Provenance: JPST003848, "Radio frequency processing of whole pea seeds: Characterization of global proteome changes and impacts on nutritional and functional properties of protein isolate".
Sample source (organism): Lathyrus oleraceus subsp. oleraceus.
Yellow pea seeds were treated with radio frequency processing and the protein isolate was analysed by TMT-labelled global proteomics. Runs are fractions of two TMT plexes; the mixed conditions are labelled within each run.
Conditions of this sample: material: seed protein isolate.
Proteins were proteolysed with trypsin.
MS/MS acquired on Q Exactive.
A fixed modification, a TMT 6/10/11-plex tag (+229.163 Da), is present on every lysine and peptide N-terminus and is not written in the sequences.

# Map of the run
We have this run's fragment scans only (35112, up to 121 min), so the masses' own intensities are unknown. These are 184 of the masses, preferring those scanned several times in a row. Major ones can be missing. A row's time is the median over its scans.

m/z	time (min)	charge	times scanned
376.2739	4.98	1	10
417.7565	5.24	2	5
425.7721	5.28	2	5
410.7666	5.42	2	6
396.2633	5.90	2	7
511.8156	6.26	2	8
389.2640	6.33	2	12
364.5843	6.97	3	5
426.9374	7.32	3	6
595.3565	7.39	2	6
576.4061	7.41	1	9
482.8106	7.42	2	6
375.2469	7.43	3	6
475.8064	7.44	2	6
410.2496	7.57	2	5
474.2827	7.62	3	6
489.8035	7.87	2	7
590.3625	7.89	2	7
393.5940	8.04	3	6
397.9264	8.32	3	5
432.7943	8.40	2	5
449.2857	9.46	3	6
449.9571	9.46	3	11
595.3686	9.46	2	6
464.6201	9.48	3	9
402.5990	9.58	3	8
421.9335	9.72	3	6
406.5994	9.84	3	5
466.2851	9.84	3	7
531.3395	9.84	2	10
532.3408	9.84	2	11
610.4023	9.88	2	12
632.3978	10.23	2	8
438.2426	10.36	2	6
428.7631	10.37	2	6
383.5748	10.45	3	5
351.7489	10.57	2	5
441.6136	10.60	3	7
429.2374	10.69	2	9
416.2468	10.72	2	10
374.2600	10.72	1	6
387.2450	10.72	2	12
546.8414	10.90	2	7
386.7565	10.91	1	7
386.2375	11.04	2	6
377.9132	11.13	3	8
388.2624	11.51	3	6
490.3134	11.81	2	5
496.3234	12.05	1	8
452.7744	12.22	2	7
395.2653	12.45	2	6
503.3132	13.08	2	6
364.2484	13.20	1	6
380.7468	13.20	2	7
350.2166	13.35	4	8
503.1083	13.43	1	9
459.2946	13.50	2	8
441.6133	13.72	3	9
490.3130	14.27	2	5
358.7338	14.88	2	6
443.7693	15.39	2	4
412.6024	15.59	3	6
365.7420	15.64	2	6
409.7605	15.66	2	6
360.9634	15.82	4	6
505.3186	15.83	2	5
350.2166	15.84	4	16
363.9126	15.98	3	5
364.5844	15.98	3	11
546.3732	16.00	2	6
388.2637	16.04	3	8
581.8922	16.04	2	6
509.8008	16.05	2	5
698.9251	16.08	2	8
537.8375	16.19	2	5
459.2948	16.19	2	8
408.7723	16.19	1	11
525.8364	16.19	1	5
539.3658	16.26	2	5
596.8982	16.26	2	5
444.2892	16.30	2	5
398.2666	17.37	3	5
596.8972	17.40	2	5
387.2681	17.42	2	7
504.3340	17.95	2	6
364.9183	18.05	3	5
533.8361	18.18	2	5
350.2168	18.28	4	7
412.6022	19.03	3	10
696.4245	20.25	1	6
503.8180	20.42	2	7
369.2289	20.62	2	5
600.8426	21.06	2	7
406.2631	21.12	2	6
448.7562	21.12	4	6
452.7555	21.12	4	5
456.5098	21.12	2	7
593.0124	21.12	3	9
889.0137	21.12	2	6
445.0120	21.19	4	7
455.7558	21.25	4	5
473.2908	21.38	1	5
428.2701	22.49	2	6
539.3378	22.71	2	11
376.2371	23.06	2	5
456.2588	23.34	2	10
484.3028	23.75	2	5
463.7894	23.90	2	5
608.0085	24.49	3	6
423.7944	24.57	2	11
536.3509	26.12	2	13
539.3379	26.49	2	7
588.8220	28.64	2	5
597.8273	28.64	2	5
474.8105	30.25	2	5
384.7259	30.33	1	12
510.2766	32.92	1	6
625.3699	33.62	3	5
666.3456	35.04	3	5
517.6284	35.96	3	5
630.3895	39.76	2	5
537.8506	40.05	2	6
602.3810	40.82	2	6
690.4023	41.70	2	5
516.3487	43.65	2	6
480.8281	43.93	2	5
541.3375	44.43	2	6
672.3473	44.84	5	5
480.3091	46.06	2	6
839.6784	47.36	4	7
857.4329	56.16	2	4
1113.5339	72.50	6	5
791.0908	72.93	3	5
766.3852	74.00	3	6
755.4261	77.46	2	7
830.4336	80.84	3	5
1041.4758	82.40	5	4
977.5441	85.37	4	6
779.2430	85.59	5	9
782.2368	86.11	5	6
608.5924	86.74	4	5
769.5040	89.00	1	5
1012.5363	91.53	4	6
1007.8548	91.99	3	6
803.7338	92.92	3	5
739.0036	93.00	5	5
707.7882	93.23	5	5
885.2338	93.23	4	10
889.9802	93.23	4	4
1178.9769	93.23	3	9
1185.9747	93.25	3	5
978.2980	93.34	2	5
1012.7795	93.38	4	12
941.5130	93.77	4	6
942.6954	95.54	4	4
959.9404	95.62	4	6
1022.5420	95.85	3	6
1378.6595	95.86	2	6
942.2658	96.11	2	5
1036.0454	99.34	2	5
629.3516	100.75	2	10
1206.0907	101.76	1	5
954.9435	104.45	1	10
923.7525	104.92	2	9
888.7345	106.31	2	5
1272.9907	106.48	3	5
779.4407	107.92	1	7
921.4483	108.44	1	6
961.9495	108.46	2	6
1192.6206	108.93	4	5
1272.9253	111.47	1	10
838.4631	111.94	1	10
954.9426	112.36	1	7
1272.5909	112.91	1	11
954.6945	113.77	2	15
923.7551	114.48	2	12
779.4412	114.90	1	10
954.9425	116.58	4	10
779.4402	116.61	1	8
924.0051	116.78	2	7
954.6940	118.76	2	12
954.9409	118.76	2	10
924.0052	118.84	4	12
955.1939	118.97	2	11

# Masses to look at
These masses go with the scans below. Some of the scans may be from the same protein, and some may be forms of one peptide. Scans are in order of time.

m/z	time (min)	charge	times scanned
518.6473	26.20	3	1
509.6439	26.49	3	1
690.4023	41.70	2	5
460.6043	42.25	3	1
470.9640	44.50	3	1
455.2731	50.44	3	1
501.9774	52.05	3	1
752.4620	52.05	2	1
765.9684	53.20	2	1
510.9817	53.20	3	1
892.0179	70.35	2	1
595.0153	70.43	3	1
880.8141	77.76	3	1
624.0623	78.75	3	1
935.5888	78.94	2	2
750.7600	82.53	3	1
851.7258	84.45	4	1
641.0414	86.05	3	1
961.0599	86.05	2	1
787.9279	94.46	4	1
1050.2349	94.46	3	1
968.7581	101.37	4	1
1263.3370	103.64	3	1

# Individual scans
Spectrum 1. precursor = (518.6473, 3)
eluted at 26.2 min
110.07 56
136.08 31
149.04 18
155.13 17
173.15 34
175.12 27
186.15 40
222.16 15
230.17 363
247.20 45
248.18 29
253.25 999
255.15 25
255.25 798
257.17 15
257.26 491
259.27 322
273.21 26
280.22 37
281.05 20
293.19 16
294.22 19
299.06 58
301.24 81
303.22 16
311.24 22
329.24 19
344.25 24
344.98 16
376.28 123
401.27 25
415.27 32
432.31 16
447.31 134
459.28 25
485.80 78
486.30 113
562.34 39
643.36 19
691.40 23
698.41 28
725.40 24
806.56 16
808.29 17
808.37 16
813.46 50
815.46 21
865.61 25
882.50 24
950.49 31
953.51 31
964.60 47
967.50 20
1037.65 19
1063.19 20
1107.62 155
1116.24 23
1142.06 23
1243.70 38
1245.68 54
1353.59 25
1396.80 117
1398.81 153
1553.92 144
Fragment ions:
376.28  y(1)+ +K
447.31  y(2)+ +A
562.34  y(3)+ +D
725.40  y(4)+ +Y
967.50  y(6)+ +QN
294.22  b(1)++ +K
415.27  b(3)++ +QN
1107.62  b(5)+ +YD
1553.92  precursor+
136.08  immonium Y
230.17  cleaved tag
Sequences that fit: {"KQNYDAK": "fair"}
From: a variant or close relative of 60S acidic ribosomal protein P0 (KIW84_021144, A0A9D4Y705), if the peptide is right

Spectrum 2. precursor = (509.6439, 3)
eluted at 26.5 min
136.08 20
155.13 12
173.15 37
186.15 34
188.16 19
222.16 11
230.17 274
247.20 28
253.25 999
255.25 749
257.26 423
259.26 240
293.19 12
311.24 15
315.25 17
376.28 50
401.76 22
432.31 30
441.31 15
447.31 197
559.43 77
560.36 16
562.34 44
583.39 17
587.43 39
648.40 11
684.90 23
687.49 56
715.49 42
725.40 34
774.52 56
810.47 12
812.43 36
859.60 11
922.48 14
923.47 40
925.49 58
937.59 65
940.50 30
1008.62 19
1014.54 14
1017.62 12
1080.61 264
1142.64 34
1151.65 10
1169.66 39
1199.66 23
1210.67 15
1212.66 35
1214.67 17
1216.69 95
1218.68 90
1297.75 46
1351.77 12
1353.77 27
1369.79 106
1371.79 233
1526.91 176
Fragment ions:
376.28  y(1)+ +K
447.31  y(2)+ +A
562.34  y(3)+ +D
725.40  y(4)+ +Y
812.43  y(5)+ +S
940.50  y(6)+ +Q
587.43  b(1)+ +K
715.49  b(2)+ +Q
401.76  b(3)++ +S
1080.61  b(5)+ +YD
1151.65  b(6)+ +A
922.48  y(6)-H2O+
923.47  y(6)-NH3+
559.43  a(1)+
687.49  a(2)+
774.52  a(3)+
1526.91  precursor+
136.08  immonium Y
230.17  cleaved tag
Sequences that fit: {"KQSYDAK": "firm"}
From: 60S acidic ribosomal protein P0 (KIW84_021144, A0A9D4Y705)

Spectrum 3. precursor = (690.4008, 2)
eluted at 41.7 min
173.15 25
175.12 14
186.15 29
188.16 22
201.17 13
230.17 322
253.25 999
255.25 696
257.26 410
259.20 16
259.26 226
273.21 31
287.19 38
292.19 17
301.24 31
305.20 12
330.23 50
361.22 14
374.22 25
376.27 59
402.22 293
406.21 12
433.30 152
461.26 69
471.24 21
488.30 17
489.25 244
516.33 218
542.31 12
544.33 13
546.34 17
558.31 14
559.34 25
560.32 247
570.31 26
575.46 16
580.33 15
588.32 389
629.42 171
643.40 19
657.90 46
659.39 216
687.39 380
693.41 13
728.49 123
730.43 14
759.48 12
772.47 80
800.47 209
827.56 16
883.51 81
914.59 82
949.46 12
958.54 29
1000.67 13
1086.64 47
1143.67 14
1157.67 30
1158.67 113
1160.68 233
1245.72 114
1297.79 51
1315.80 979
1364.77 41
Fragment ions:
376.27  y(1)+ +K
433.30  y(2)+ +G
580.33  y(3)+ +M[+15.9949]
693.41  y(4)+ +L
287.19  b(1)+ +G
402.22  b(2)+ +D
489.25  b(3)+ +S
588.32  b(4)+ +V
687.39  b(5)+ +V
800.47  b(6)+ +L
516.33  y(3)-CH4SO+
629.42  y(4)-CH4SO+
728.49  y(5)-CH4SO+
827.56  y(6)-CH4SO+
914.59  y(7)-CH4SO+
471.24  b(3)-H2O+
570.31  b(4)-H2O+
883.51  b(7)-CH4SO+
259.20  a(1)+
374.22  a(2)+
461.26  a(3)+
560.32  a(4)+
659.39  a(5)+
772.47  a(6)+
230.17  cleaved tag
Sequences that fit: {"GDSVVLM[+15.9949]GK": "firm"}
From: 60S acidic ribosomal protein P0 (KIW84_021144, A0A9D4Y705)

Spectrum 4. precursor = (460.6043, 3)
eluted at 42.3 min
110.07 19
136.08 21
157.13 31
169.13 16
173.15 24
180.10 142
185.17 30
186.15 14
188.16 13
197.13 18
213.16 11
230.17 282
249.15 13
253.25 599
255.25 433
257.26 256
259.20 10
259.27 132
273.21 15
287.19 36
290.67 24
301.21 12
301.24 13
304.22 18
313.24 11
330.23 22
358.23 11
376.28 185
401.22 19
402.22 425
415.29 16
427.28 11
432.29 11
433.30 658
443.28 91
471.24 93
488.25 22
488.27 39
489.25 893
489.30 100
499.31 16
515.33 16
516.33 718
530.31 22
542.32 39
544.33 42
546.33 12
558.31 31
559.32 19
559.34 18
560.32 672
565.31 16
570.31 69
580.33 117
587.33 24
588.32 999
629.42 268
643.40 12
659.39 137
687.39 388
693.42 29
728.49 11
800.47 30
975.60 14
Same neutral mass as scan 3, at another charge. The peaks in common include scan 3's b(3)+, b(4)+, b(5)+, b(6)+, y(1)+, y(2)+, y(3)+ and y(4)+.
Fragment ions:
376.28  y(1)+ +K
433.30  y(2)+ +G
580.33  y(3)+ +M[+15.9949]
290.67  y(3)++
693.42  y(4)+ +L
287.19  b(1)+ +G
402.22  b(2)+ +D
489.25  b(3)+ +S
588.32  b(4)+ +V
687.39  b(5)+ +V
800.47  b(6)+ +L
415.29  y(2)-H2O+
516.33  y(3)-CH4SO+
629.42  y(4)-CH4SO+
728.49  y(5)-CH4SO+
471.24  b(3)-H2O+
570.31  b(4)-H2O+
259.20  a(1)+
560.32  a(4)+
659.39  a(5)+
185.17  internal VL-CO
213.16  internal VL
230.17  cleaved tag
Sequences that fit: {"GDSVVLM[+15.9949]GK": "firm"}
From: 60S acidic ribosomal protein P0 (KIW84_021144, A0A9D4Y705)

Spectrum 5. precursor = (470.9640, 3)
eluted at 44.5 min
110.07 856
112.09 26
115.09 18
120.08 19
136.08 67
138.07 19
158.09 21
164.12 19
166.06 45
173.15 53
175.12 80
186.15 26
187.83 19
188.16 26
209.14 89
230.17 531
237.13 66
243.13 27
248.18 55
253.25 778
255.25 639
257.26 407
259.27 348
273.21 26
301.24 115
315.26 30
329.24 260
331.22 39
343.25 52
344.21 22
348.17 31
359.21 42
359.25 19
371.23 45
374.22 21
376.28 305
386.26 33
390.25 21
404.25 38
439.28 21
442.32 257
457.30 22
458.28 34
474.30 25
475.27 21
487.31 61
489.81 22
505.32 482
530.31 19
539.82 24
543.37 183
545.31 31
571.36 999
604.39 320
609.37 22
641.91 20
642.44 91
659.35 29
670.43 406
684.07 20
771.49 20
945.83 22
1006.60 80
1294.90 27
Fragment ions:
376.28  y(1)+ +K
505.32  y(2)+ +E
604.39  y(3)+ +V
371.23  y(4)++ +H
329.24  b(1)+ +V
442.32  b(2)+ +L
571.36  b(3)+ +E
670.43  b(4)+ +V
404.25  b(5)++ +H
359.25  y(1)-NH3+
487.31  y(2)-H2O+
301.24  a(1)+
543.37  a(3)+
642.44  a(4)+
209.14  internal VH-CO
237.13  internal VH
243.13  internal LE
110.07  immonium H
230.17  cleaved tag
Sequences that fit: {"VLEVHVEK": "firm"}
From: Uncharacterized protein (KIW84_057286, A0A9D4X372)

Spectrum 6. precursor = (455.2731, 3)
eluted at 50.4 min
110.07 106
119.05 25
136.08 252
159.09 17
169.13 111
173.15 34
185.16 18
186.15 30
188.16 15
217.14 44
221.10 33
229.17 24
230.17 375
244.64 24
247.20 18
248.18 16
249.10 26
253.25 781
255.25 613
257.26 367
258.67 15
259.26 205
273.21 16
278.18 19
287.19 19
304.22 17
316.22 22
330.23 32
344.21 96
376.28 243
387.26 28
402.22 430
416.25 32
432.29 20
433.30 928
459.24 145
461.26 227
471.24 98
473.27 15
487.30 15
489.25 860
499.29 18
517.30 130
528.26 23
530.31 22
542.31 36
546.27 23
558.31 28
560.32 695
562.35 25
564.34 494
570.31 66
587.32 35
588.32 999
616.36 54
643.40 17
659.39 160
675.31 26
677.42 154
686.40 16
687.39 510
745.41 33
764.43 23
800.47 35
Compared with scan 3, this peptide measures about 15.99 Da lighter. The peaks in common include scan 3's b(1)+, b(2)+, b(3)+, b(4)+, b(5)+, b(6)+, y(1)+ and y(2)+. Moved by the same mass: scan 3's y(3)+ to 564.34, y(4)+ to 677.42.
Fragment ions:
376.28  y(1)+ +K
433.30  y(2)+ +G
564.34  y(3)+ +M
677.42  y(4)+ +L
287.19  b(1)+ +G
402.22  b(2)+ +D
489.25  b(3)+ +S
588.32  b(4)+ +V
687.39  b(5)+ +V
800.47  b(6)+ +L
471.24  b(3)-H2O+
570.31  b(4)-H2O+
461.26  a(3)+
560.32  a(4)+
659.39  a(5)+
230.17  cleaved tag
Sequences that fit: {"GDSVVLMGK": "firm"}
From: 60S acidic ribosomal protein P0 (KIW84_021144, A0A9D4Y705)

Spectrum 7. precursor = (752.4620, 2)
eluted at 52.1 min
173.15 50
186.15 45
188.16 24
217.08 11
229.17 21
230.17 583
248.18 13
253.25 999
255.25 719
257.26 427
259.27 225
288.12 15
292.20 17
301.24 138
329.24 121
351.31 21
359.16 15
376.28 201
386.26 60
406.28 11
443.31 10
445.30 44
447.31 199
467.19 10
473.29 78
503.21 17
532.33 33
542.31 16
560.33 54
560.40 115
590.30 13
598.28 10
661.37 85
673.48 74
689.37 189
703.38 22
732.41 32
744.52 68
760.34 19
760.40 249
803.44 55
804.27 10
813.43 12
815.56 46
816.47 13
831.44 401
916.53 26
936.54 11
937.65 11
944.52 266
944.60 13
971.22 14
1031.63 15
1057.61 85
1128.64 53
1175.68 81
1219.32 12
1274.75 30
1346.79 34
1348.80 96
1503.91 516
Fragment ions:
376.28  y(1)+ +K
447.31  y(2)+ +A
560.40  y(3)+ +L
673.48  y(4)+ +L
744.52  y(5)+ +A
815.56  y(6)+ +A
944.60  y(7)+ +E
1031.63  y(8)+ +S
1175.68  y(10)+ +GS
329.24  b(1)+ +V
386.26  b(2)+ +G
473.29  b(3)+ +S
560.33  b(4)+ +S
689.37  b(5)+ +E
760.40  b(6)+ +A
831.44  b(7)+ +A
944.52  b(8)+ +L
1057.61  b(9)+ +L
1128.64  b(10)+ +A
542.31  b(4)-H2O+
813.43  b(7)-H2O+
301.24  a(1)+
445.30  a(3)+
532.33  a(4)+
661.37  a(5)+
732.41  a(6)+
803.44  a(7)+
916.53  a(8)+
1503.91  precursor+
288.12  internal SEA
359.16  internal SEAA
230.17  cleaved tag
Sequences that fit: {"VGSSEAALLAK": "firm"}
From: 60S acidic ribosomal protein P0 (KIW84_021144, A0A9D4Y705)

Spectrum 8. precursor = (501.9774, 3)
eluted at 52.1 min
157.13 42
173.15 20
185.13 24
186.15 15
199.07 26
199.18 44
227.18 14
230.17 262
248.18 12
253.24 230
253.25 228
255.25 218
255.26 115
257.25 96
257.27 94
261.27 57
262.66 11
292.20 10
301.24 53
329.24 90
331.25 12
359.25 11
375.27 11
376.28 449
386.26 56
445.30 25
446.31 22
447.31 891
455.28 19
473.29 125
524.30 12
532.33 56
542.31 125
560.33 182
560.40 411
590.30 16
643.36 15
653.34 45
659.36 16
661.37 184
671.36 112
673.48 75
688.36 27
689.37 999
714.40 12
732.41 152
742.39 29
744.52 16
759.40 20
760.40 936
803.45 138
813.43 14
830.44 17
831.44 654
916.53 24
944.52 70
Same neutral mass as scan 7, in a different charge state and at about the same time. Recurring here: that scan's b(6)+, b(7)+, b(8)+, y(1)+, y(2)+, y(3)+, y(4)+ and y(5)+.
Fragment ions:
376.28  y(1)+ +K
447.31  y(2)+ +A
560.40  y(3)+ +L
673.48  y(4)+ +L
744.52  y(5)+ +A
329.24  b(1)+ +V
386.26  b(2)+ +G
473.29  b(3)+ +S
560.33  b(4)+ +S
689.37  b(5)+ +E
760.40  b(6)+ +A
831.44  b(7)+ +A
944.52  b(8)+ +L
359.25  y(1)-NH3+
455.28  b(3)-H2O+
542.31  b(4)-H2O+
671.36  b(5)-H2O+
742.39  b(6)-H2O+
813.43  b(7)-H2O+
301.24  a(1)+
445.30  a(3)+
532.33  a(4)+
661.37  a(5)+
732.41  a(6)+
803.45  a(7)+
916.53  a(8)+
157.13  internal AL-CO
185.13  internal AL
199.18  internal LL-CO
227.18  internal LL
230.17  cleaved tag
Sequences that fit: {"VGSSEAALLAK": "firm"}
From: 60S acidic ribosomal protein P0 (KIW84_021144, A0A9D4Y705)

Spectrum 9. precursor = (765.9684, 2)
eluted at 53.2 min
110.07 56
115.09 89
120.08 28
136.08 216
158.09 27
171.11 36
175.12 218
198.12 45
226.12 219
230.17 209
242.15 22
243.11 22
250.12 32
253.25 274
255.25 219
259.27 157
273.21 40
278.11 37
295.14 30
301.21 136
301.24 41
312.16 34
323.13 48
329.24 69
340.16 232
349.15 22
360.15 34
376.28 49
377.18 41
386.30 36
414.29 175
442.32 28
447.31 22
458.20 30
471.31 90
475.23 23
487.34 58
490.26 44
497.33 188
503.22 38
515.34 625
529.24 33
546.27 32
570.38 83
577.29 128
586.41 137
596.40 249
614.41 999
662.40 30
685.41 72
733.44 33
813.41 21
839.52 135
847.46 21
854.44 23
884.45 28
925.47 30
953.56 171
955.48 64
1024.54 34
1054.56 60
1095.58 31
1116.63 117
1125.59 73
Fragment ions:
376.28  y(1)+ +K
447.31  y(2)+ +A
662.40  y(4)+ +SQ
733.44  y(5)+ +A
329.24  b(1)+ +V
442.32  b(2)+ +I
570.38  b(3)+ +Q
685.41  b(4)+ +D
301.24  a(1)+
230.17  cleaved tag
Sequences that fit: {"VIQDIASQAK": "good"}
From: ATP synthase subunit O, mitochondrial (KIW84_055786, A0A9D5AKD5)

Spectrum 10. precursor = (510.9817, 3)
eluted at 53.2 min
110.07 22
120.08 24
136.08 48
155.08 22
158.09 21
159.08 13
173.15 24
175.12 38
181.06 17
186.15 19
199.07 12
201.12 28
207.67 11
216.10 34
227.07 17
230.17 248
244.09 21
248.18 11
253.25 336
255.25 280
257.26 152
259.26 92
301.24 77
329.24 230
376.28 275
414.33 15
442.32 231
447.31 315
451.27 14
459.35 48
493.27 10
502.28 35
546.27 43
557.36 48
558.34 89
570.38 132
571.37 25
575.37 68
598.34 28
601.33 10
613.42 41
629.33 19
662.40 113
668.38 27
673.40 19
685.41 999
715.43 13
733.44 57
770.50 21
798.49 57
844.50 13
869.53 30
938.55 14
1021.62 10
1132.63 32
The same neutral mass as scan 9, at another charge and at about the same time. Shared peaks include that scan's b(1)+, b(2)+, b(3)+, b(4)+, y(1)+, y(2)+, y(4)+ and y(5)+.
Fragment ions:
376.28  y(1)+ +K
447.31  y(2)+ +A
575.37  y(3)+ +Q
662.40  y(4)+ +S
733.44  y(5)+ +A
329.24  b(1)+ +V
442.32  b(2)+ +I
570.38  b(3)+ +Q
685.41  b(4)+ +D
798.49  b(5)+ +I
869.53  b(6)+ +A
557.36  y(3)-H2O+
558.34  y(3)-NH3+
715.43  y(5)-H2O+
668.38  b(4)-NH3+
938.55  b(7)-H2O+
301.24  a(1)+
414.33  a(2)+
770.50  a(5)+
159.08  internal AS
216.10  internal SQ
244.09  internal QD
230.17  cleaved tag
Sequences that fit: {"VIQDIASQAK": "firm"}
From: ATP synthase subunit O, mitochondrial (KIW84_055786, A0A9D5AKD5)

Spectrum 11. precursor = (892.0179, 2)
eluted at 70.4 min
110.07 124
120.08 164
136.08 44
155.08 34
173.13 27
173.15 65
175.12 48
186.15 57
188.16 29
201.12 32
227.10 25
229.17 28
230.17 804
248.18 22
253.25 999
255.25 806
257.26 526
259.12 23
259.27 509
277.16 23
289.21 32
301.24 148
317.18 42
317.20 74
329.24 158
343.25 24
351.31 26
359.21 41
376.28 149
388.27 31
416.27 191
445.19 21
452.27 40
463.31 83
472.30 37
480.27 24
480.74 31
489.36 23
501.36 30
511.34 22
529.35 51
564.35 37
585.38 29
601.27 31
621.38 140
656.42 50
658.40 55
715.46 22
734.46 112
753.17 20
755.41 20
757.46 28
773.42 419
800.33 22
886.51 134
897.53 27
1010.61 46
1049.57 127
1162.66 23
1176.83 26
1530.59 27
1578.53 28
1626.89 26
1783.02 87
Fragment ions:
376.28  y(1)+ +K
463.31  y(2)+ +S
564.35  y(3)+ +T
621.38  y(4)+ +G
734.46  y(5)+ +L
897.53  y(6)+ +Y
1010.61  y(7)+ +L
329.24  b(1)+ +V
416.27  b(2)+ +S
529.35  b(3)+ +L
658.40  b(4)+ +E
773.42  b(5)+ +D
886.51  b(6)+ +L
1049.57  b(7)+ +Y
1162.66  b(8)+ +L
511.34  b(3)-H2O+
755.41  b(5)-H2O+
301.24  a(1)+
388.27  a(2)+
501.36  a(3)+
1783.02  precursor+
445.19  internal SLED
136.08  immonium Y
230.17  cleaved tag
Sequences that fit: {"VSLEDLYLGTSK": "firm"}
From: Uncharacterized protein (KIW84_057286, A0A9D4X372)

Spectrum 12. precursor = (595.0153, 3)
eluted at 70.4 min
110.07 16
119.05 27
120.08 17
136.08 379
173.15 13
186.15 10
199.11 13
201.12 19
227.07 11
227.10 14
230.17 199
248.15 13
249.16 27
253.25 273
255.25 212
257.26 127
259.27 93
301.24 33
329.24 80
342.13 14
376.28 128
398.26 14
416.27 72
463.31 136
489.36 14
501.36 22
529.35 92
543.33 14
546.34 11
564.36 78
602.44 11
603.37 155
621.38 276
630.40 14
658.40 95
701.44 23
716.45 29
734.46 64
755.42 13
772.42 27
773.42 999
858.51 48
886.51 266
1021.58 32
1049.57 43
Same neutral mass as scan 11, at another charge and at about the same time. Recurring here: that scan's b(5)+, b(6)+, b(7)+, y(1)+, y(2)+, y(3)+, y(4)+ and y(5)+.
Fragment ions:
376.28  y(1)+ +K
463.31  y(2)+ +S
564.36  y(3)+ +T
621.38  y(4)+ +G
734.46  y(5)+ +L
329.24  b(1)+ +V
416.27  b(2)+ +S
529.35  b(3)+ +L
658.40  b(4)+ +E
773.42  b(5)+ +D
886.51  b(6)+ +L
1049.57  b(7)+ +Y
546.34  y(3)-H2O+
603.37  y(4)-H2O+
716.45  y(5)-H2O+
398.26  b(2)-H2O+
755.42  b(5)-H2O+
301.24  a(1)+
501.36  a(3)+
630.40  a(4)+
858.51  a(6)+
1021.58  a(7)+
201.12  internal SL
136.08  immonium Y
230.17  cleaved tag
Sequences that fit: {"VSLEDLYLGTSK": "firm"}
From: Uncharacterized protein (KIW84_057286, A0A9D4X372)

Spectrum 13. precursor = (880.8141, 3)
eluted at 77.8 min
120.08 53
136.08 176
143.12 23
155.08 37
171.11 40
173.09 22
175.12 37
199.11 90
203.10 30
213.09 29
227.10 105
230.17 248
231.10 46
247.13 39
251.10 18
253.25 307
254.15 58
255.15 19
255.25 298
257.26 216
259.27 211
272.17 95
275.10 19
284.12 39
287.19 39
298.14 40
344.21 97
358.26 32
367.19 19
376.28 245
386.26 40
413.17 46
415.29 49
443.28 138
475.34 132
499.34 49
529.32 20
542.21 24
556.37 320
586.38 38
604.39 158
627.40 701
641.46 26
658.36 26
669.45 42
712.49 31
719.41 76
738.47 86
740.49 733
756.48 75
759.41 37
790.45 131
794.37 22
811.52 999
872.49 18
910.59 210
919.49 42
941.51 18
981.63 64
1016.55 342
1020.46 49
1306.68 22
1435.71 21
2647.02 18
Fragment ions:
376.28  y(1)+ +K
475.34  y(2)+ +V
604.39  y(3)+ +E
719.41  y(4)+ +D
790.45  y(5)+ +A
919.49  y(6)+ +E
1016.55  y(7)+ +P
344.21  b(1)+ +N
443.28  b(2)+ +V
556.37  b(3)+ +L
627.40  b(4)+ +A
740.49  b(5)+ +I
811.52  b(6)+ +A
910.59  b(7)+ +V
981.63  b(8)+ +A
358.26  y(1)-H2O+
586.38  y(3)-H2O+
415.29  a(2)+
712.49  a(5)+
143.12  internal AV-CO
155.08  internal AT-H2O
171.11  internal AV
173.09  internal AT
199.11  internal PE-CO
203.10  internal TE-CO
213.09  internal TE-H2O
227.10  internal PE
231.10  internal TE
251.10  internal YS
298.14  internal PEA
413.17  internal PEAD
542.21  internal PEADE
136.08  immonium Y
230.17  cleaved tag
Sequences that fit: {"NVLAIAVATEYSYPEADEVK": "firm"}
From: 60S acidic ribosomal protein P0 (KIW84_021144, A0A9D4Y705)

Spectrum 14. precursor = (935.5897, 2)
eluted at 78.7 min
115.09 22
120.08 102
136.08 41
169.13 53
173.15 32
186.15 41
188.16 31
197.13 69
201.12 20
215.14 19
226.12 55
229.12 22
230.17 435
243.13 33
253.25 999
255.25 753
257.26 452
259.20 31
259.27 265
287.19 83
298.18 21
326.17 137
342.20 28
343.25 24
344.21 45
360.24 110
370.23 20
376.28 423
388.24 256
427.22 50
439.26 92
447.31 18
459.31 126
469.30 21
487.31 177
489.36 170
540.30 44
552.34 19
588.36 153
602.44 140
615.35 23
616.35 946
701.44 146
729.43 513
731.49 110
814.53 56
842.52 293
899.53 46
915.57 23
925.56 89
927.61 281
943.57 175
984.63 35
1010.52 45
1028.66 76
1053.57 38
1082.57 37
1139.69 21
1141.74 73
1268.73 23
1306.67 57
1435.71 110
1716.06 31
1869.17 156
Fragment ions:
376.28  y(1)+ +K
489.36  y(2)+ +I
602.44  y(3)+ +L
731.49  y(4)+ +E
927.61  y(6)+ +PV
1028.66  y(7)+ +T
1141.74  y(8)+ +I
287.19  b(1)+ +G
388.24  b(2)+ +T
487.31  b(3)+ +V
616.35  b(4)+ +E
729.43  b(5)+ +I
842.52  b(6)+ +I
943.57  b(7)+ +T
1139.69  b(9)+ +PV
1268.73  b(10)+ +E
370.23  b(2)-H2O+
469.30  b(3)-H2O+
925.56  b(7)-H2O+
259.20  a(1)+
360.24  a(2)+
459.31  a(3)+
588.36  a(4)+
701.44  a(5)+
814.53  a(6)+
915.57  a(7)+
169.13  internal PV-CO
197.13  internal PV
201.12  internal TV
215.14  internal IT
229.12  internal VE
243.13  internal EI
298.18  internal TPV
326.17  internal PVE
342.20  internal VEI
427.22  internal TPVE
439.26  internal PVEL
552.34  internal PVELI
230.17  cleaved tag
Sequences that fit: {"GTVEIITPVELIK": "firm"}
From: 60S acidic ribosomal protein P0 (KIW84_021144, A0A9D4Y705)

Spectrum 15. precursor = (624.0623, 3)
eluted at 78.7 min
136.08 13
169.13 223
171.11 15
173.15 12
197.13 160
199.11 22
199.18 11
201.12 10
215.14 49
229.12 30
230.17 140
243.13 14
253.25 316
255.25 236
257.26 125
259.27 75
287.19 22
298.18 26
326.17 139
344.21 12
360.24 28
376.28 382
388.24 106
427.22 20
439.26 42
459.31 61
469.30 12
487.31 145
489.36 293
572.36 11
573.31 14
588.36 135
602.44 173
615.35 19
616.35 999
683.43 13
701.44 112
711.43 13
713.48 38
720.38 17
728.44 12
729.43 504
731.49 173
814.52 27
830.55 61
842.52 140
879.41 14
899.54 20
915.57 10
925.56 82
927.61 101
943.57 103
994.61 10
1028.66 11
Same neutral mass as scan 14, in a different charge state and at about the same time. Shared peaks include scan 14's b(6)+, b(7)+, y(1)+, y(2)+, y(3)+, y(4)+, y(6)+ and y(7)+.
Fragment ions:
376.28  y(1)+ +K
489.36  y(2)+ +I
602.44  y(3)+ +L
731.49  y(4)+ +E
830.55  y(5)+ +V
927.61  y(6)+ +P
1028.66  y(7)+ +T
287.19  b(1)+ +G
388.24  b(2)+ +T
487.31  b(3)+ +V
616.35  b(4)+ +E
729.43  b(5)+ +I
842.52  b(6)+ +I
943.57  b(7)+ +T
713.48  y(4)-H2O+
683.43  y(10)-H2O++
469.30  b(3)-H2O+
711.43  b(5)-H2O+
925.56  b(7)-H2O+
360.24  a(2)+
459.31  a(3)+
588.36  a(4)+
701.44  a(5)+
814.52  a(6)+
915.57  a(7)+
169.13  internal PV-CO
171.11  internal TP-CO
197.13  internal PV
199.11  internal TP
201.12  internal TV
215.14  internal IT
229.12  internal VE
243.13  internal EI
298.18  internal TPV
326.17  internal PVE
427.22  internal TPVE
439.26  internal PVEL
230.17  cleaved tag
Sequences that fit: {"GTVEIITPVELIK": "firm"}
From: 60S acidic ribosomal protein P0 (KIW84_021144, A0A9D4Y705)

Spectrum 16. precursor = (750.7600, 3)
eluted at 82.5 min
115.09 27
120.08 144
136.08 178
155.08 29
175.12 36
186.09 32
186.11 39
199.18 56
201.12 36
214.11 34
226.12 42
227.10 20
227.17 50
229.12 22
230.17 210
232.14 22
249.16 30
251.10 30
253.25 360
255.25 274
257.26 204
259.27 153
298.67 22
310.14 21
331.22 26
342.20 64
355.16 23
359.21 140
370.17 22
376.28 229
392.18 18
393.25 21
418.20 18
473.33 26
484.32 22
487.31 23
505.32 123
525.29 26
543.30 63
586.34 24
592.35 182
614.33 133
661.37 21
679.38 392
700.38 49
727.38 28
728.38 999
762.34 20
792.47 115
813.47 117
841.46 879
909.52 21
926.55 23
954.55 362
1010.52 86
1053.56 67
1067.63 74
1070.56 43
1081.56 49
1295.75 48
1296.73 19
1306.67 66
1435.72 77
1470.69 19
Fragment ions:
376.28  y(1)+ +K
505.32  y(2)+ +E
592.35  y(3)+ +S
679.38  y(4)+ +S
792.47  y(5)+ +I
1070.56  y(7)+ +DY
1296.73  y(9)+ +LL
359.21  b(1)+ +E
543.30  b(3)+ +PS
614.33  b(4)+ +A
728.38  b(5)+ +N
841.46  b(6)+ +L
954.55  b(7)+ +I
1067.63  b(8)+ +L
1295.75  b(10)+ +LD
487.31  y(2)-H2O+
661.37  y(4)-H2O+
525.29  b(3)-H2O+
331.22  a(1)+
586.34  a(4)+
700.38  a(5)+
813.47  a(6)+
926.55  a(7)+
186.09  internal AN
199.18  internal LI-CO
201.12  internal IS
227.17  internal LI
229.12  internal LD
342.20  internal LLD
370.17  internal PSAN
392.18  internal LDY
136.08  immonium Y
230.17  cleaved tag
Sequences that fit: {"EPSANLILLDYISSEK": "firm"}
From: MPN domain-containing protein (KIW84_020152, A0A9D4Y6M4)

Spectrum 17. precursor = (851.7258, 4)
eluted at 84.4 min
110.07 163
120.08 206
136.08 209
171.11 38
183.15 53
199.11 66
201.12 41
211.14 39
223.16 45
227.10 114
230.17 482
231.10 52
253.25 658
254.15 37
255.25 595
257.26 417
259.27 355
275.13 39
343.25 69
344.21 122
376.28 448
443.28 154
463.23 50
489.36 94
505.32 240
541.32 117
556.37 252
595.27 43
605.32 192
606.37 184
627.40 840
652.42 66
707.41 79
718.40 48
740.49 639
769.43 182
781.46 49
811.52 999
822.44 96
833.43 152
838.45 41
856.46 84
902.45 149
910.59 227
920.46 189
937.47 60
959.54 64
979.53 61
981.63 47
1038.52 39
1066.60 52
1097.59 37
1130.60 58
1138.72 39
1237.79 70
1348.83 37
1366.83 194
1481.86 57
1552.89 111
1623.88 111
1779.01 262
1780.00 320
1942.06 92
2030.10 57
Fragment ions:
376.28  y(1)+ +K
489.36  y(2)+ +L
652.42  y(3)+ +Y
781.46  y(4)+ +E
1138.72  y(5)+ +K
1237.79  y(6)+ +V
1366.83  y(7)+ +E
1481.86  y(8)+ +D
1552.89  y(9)+ +A
1942.06  y(12)+ +YPE
344.21  b(1)+ +N
443.28  b(2)+ +V
556.37  b(3)+ +L
627.40  b(4)+ +A
740.49  b(5)+ +I
811.52  b(6)+ +A
910.59  b(7)+ +V
981.63  b(8)+ +A
1348.83  y(7)-H2O+
171.11  internal AV
199.11  internal PE-CO
227.10  internal PE
231.10  internal TE
136.08  immonium Y
230.17  cleaved tag
Sequences that fit: {"NVLAIAVATEYSYPEADEVKEYLK as its M+1 isotope": "firm"}
From: 60S acidic ribosomal protein P0 (KIW84_021144, A0A9D4Y705)

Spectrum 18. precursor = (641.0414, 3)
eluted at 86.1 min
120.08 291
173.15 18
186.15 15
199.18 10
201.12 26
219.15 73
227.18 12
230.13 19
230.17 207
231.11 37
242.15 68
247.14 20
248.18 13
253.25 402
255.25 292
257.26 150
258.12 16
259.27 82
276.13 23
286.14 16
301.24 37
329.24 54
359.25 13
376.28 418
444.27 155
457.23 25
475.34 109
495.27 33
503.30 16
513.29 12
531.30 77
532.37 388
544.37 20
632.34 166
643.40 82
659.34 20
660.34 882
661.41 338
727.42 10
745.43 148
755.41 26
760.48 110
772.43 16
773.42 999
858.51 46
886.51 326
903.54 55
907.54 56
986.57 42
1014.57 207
Fragment ions:
376.28  y(1)+ +K
475.34  y(2)+ +V
532.37  y(3)+ +G
661.41  y(4)+ +E
760.48  y(5)+ +V
907.54  y(6)+ +F
329.24  b(1)+ +V
444.27  b(2)+ +D
531.30  b(3)+ +S
660.34  b(4)+ +E
773.42  b(5)+ +L
886.51  b(6)+ +L
1014.57  b(7)+ +Q
359.25  y(1)-NH3+
643.40  y(4)-H2O+
513.29  b(3)-H2O+
755.41  b(5)-H2O+
301.24  a(1)+
503.30  a(3)+
632.34  a(4)+
745.43  a(5)+
858.51  a(6)+
986.57  a(7)+
199.18  internal LL-CO
219.15  internal FV-CO
227.18  internal LL
242.15  internal LQ
247.14  internal FV
276.13  internal QF
286.14  internal VEG
120.08  immonium F
230.17  cleaved tag
Sequences that fit: {"VDSELLQFVEGVK": "firm"}
From: ATP synthase subunit O, mitochondrial (KIW84_055786, A0A9D5AKD5)

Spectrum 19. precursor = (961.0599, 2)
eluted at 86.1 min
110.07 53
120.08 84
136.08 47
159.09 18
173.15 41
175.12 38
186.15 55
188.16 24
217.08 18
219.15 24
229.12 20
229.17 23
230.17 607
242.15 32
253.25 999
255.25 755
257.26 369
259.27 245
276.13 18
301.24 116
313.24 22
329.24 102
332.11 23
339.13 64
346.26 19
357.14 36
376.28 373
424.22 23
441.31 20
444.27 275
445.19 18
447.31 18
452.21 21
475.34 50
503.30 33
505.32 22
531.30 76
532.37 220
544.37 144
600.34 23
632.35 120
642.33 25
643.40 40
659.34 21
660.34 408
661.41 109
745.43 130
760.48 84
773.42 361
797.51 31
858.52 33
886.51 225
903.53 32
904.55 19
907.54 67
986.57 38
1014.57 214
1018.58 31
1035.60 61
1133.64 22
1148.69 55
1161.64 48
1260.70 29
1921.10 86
The same neutral mass as scan 18, at another charge and at about the same time. Shared peaks include scan 18's b(6)+, b(7)+, y(1)+, y(2)+, y(3)+, y(4)+, y(5)+ and y(6)+.
Fragment ions:
376.28  y(1)+ +K
475.34  y(2)+ +V
532.37  y(3)+ +G
661.41  y(4)+ +E
760.48  y(5)+ +V
907.54  y(6)+ +F
1035.60  y(7)+ +Q
1148.69  y(8)+ +L
329.24  b(1)+ +V
444.27  b(2)+ +D
531.30  b(3)+ +S
660.34  b(4)+ +E
773.42  b(5)+ +L
886.51  b(6)+ +L
1014.57  b(7)+ +Q
1161.64  b(8)+ +F
1260.70  b(9)+ +V
643.40  y(4)-H2O+
1018.58  y(7)-NH3+
642.33  b(4)-H2O+
301.24  a(1)+
503.30  a(3)+
632.35  a(4)+
745.43  a(5)+
858.52  a(6)+
986.57  a(7)+
1133.64  a(8)+
1921.10  precursor+
217.08  internal SE
229.12  internal VE
242.15  internal LQ
276.13  internal QF
332.11  internal DSE
445.19  internal DSEL
120.08  immonium F
230.17  cleaved tag
Sequences that fit: {"VDSELLQFVEGVK": "firm"}
From: ATP synthase subunit O, mitochondrial (KIW84_055786, A0A9D5AKD5)

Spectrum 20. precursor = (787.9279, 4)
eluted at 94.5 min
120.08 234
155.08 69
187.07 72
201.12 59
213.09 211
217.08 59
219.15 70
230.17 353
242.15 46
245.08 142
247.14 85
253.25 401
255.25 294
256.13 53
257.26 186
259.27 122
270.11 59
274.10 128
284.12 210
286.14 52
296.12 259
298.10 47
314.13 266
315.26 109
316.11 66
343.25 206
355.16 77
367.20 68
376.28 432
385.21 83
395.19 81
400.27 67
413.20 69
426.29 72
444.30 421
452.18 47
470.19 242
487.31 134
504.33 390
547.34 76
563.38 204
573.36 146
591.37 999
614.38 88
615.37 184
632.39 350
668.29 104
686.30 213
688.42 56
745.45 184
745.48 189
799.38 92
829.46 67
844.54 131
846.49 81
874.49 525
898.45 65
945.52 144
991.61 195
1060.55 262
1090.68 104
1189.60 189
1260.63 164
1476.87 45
Fragment ions:
376.28  y(1)+ +K
504.33  y(2)+ +Q
632.39  y(3)+ +Q
745.48  y(4)+ +L
844.54  y(5)+ +V
991.61  y(6)+ +F
1090.68  y(7)+ +V
1476.87  y(11)+
343.25  b(1)+ +I
444.30  b(2)+ +T
591.37  b(3)+ +F
688.42  b(4)+ +P
745.45  b(5)+ +G
874.49  b(6)+ +E
945.52  b(7)+ +A
1060.55  b(8)+ +D
1189.60  b(9)+ +E
1260.63  b(10)+ +A
487.31  y(2)-NH3+
614.38  y(3)-H2O+
615.37  y(3)-NH3+
426.29  b(2)-H2O+
573.36  b(3)-H2O+
315.26  a(1)+
563.38  a(3)+
846.49  a(6)+
155.08  internal PG
187.07  internal GE
201.12  internal TV
213.09  internal PD
217.08  internal DT
219.15  internal VF-CO
242.15  internal LQ
245.08  internal DE
247.14  internal VF
274.10  internal TGD
284.12  internal PGE
286.14  internal GDI
296.12  internal PDT-H2O
298.10  internal EAD-H2O
314.13  internal PDT
316.11  internal EAD
355.16  internal PGEA
385.21  internal GDIV
413.20  internal PDTV
470.19  internal PGEAD
120.08  immonium F
230.17  cleaved tag
Sequences that fit: {"ITFPGEADEAPDTVTGDIVFVLQQK": "firm"}
From: Uncharacterized protein (KIW84_057286, A0A9D4X372)

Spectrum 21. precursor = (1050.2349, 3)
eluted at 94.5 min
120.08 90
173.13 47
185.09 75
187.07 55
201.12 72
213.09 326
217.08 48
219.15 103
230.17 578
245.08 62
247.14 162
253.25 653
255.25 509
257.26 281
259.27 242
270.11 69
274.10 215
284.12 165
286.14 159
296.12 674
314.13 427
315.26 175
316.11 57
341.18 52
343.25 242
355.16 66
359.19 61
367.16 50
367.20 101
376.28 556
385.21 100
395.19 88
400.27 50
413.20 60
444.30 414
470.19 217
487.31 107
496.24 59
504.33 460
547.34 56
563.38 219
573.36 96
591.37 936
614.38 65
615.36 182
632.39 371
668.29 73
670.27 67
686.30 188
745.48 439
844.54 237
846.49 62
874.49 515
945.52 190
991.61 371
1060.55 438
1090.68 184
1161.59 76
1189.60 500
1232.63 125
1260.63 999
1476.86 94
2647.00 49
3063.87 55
Same neutral mass as scan 20, in a different charge state and at about the same time. Shared peaks include scan 20's y(1)+, y(2)+, y(3)+, y(4)+, y(5)+, y(6)+, y(7)+ and y(11)+.
Fragment ions:
376.28  y(1)+ +K
504.33  y(2)+ +Q
632.39  y(3)+ +Q
745.48  y(4)+ +L
844.54  y(5)+ +V
991.61  y(6)+ +F
1090.68  y(7)+ +V
1476.86  y(11)+
343.25  b(1)+ +I
444.30  b(2)+ +T
591.37  b(3)+ +F
874.49  b(6)+ +PGE
945.52  b(7)+ +A
1060.55  b(8)+ +D
1189.60  b(9)+ +E
1260.63  b(10)+ +A
487.31  y(2)-NH3+
614.38  y(3)-H2O+
615.36  y(3)-NH3+
573.36  b(3)-H2O+
315.26  a(1)+
563.38  a(3)+
846.49  a(6)+
1161.59  a(9)+
1232.63  a(10)+
173.13  internal TV-CO
185.09  internal PD-CO
187.07  internal GE
201.12  internal TV
213.09  internal PD
217.08  internal DT
219.15  internal VF-CO
245.08  internal DE
247.14  internal VF
274.10  internal TGD
284.12  internal PGE
286.14  internal GDI
296.12  internal PDT-H2O
314.13  internal PDT
316.11  internal EAD
355.16  internal PGEA
359.19  internal TVTG
385.21  internal GDIV
413.20  internal PDTV
470.19  internal PGEAD
120.08  immonium F
230.17  cleaved tag
Sequences that fit: {"ITFPGEADEAPDTVTGDIVFVLQQK": "firm"}
From: Uncharacterized protein (KIW84_057286, A0A9D4X372)

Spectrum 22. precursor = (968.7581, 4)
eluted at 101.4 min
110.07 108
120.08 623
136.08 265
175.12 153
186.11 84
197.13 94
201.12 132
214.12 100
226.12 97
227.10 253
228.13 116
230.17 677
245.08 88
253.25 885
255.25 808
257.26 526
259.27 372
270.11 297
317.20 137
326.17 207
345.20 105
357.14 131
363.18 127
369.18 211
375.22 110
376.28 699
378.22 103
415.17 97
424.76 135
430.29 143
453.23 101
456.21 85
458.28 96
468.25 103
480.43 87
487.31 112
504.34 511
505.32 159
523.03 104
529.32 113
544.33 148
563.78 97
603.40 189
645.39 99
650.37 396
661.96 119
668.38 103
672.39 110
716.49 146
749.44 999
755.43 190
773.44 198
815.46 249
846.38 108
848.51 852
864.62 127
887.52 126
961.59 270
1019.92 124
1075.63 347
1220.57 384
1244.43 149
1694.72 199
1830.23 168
Fragment ions:
376.28  y(1)+ +K
504.34  y(2)+ +Q
603.40  y(3)+ +V
716.49  y(4)+ +L
317.20  b(1)+ +S
650.37  b(4)+ +YGL
749.44  b(5)+ +V
848.51  b(6)+ +V
961.59  b(7)+ +L
1075.63  b(8)+ +N
487.31  y(2)-NH3+
326.17  internal PEV
120.08  immonium F
136.08  immonium Y
230.17  cleaved tag
Sequences that fit: {"SYGLVVLNVYDNGSVFSPEVLDLTDDDLVQK": "good"}
From: a variant or close relative of 60S acidic ribosomal protein P0 (KIW84_021144, A0A9D4Y705)

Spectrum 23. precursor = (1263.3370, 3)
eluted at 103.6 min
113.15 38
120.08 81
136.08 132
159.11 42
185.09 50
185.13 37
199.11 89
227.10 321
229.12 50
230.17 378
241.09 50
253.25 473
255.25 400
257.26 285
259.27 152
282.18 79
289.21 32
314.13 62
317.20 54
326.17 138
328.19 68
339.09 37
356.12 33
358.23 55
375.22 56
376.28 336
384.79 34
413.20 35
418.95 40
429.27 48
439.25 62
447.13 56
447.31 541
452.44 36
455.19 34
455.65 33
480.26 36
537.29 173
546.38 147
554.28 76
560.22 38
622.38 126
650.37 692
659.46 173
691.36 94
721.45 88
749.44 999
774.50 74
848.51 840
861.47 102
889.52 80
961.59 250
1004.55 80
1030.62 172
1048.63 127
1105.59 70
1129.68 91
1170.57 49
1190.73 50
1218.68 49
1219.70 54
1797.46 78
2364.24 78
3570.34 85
Fragment ions:
376.28  y(1)+ +K
447.31  y(2)+ +A
546.38  y(3)+ +V
659.46  y(4)+ +L
774.50  y(5)+ +D
889.52  y(6)+ +D
1004.55  y(7)+ +D
1105.59  y(8)+ +T
1218.68  y(9)+ +L
317.20  b(1)+ +S
480.26  b(2)+ +Y
537.29  b(3)+ +G
650.37  b(4)+ +L
749.44  b(5)+ +V
848.51  b(6)+ +V
961.59  b(7)+ +L
1048.63  b(8)+ +S
1030.62  b(8)-H2O+
1129.68  b(9)-H2O+
289.21  a(1)+
622.38  a(4)+
721.45  a(5)+
185.09  internal SP
199.11  internal PE-CO
227.10  internal PE
229.12  internal EV
314.13  internal SPE
326.17  internal PEV
328.19  internal VLD
413.20  internal SPEV
439.25  internal PEVL
447.13  internal TDDD
554.28  internal PEVLD
120.08  immonium F
136.08  immonium Y
230.17  cleaved tag
Sequences that fit: {"SYGLVVLSVYDNGSVFSPEVLDLTDDDLVAK": "firm"}
From: 60S acidic ribosomal protein P0 (KIW84_021144, A0A9D4Y705)

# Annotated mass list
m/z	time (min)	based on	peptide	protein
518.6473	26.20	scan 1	KQNYDAK (uncertain)	a variant or close relative of 60S acidic ribosomal protein P0 (A0A9D4Y705), if the peptide is right
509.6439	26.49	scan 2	KQSYDAK	60S acidic ribosomal protein P0 (A0A9D4Y705)
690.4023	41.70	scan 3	GDSVVLM[+15.9949]GK	60S acidic ribosomal protein P0 (A0A9D4Y705)
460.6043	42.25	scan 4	GDSVVLM[+15.9949]GK	60S acidic ribosomal protein P0 (A0A9D4Y705)
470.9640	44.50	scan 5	VLEVHVEK	Uncharacterized protein (A0A9D4X372)
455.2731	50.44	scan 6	GDSVVLMGK	60S acidic ribosomal protein P0 (A0A9D4Y705)
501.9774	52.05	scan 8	VGSSEAALLAK	60S acidic ribosomal protein P0 (A0A9D4Y705)
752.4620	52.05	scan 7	VGSSEAALLAK	60S acidic ribosomal protein P0 (A0A9D4Y705)
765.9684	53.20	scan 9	VIQDIASQAK	ATP synthase subunit O, mitochondrial (A0A9D5AKD5)
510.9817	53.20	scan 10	VIQDIASQAK	ATP synthase subunit O, mitochondrial (A0A9D5AKD5)
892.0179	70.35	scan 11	VSLEDLYLGTSK	Uncharacterized protein (A0A9D4X372)
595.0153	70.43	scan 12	VSLEDLYLGTSK	Uncharacterized protein (A0A9D4X372)
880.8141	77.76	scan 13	NVLAIAVATEYSYPEADEVK	60S acidic ribosomal protein P0 (A0A9D4Y705)
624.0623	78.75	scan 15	GTVEIITPVELIK	60S acidic ribosomal protein P0 (A0A9D4Y705)
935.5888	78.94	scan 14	GTVEIITPVELIK	60S acidic ribosomal protein P0 (A0A9D4Y705)
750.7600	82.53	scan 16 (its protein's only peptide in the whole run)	EPSANLILLDYISSEK	MPN domain-containing protein (A0A9D4Y6M4) (rests on one peptide)
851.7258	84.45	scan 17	NVLAIAVATEYSYPEADEVKEYLK as its M+1 isotope	60S acidic ribosomal protein P0 (A0A9D4Y705)
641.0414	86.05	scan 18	VDSELLQFVEGVK	ATP synthase subunit O, mitochondrial (A0A9D5AKD5)
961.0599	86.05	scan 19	VDSELLQFVEGVK	ATP synthase subunit O, mitochondrial (A0A9D5AKD5)
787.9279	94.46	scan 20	ITFPGEADEAPDTVTGDIVFVLQQK	Uncharacterized protein (A0A9D4X372)
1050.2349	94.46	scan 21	ITFPGEADEAPDTVTGDIVFVLQQK	Uncharacterized protein (A0A9D4X372)
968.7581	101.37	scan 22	SYGLVVLNVYDNGSVFSPEVLDLTDDDLVQK	a variant or close relative of 60S acidic ribosomal protein P0 (A0A9D4Y705)
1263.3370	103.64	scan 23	SYGLVVLSVYDNGSVFSPEVLDLTDDDLVAK	60S acidic ribosomal protein P0 (A0A9D4Y705)

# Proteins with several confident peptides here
- Scans 2, 3, 4, 6, 7, 8, 13, 14, 15, 17, 22 and 23: 8 peptides of 60S acidic ribosomal protein P0 (KIW84_021144, A0A9D4Y705) or of its close relatives. Scan 1 may belong here too.
- Scans 5, 11, 12, 20 and 21: 3 peptides of Uncharacterized protein (KIW84_057286, A0A9D4X372). These scans cover residues 127-138, 221-228 and 236-260 of its 417 residues.
- Scans 9, 10, 18 and 19: 2 peptides of ATP synthase subunit O, mitochondrial (KIW84_055786, A0A9D5AKD5). These scans cover residues 84-96 and 118-127 of its 244 residues.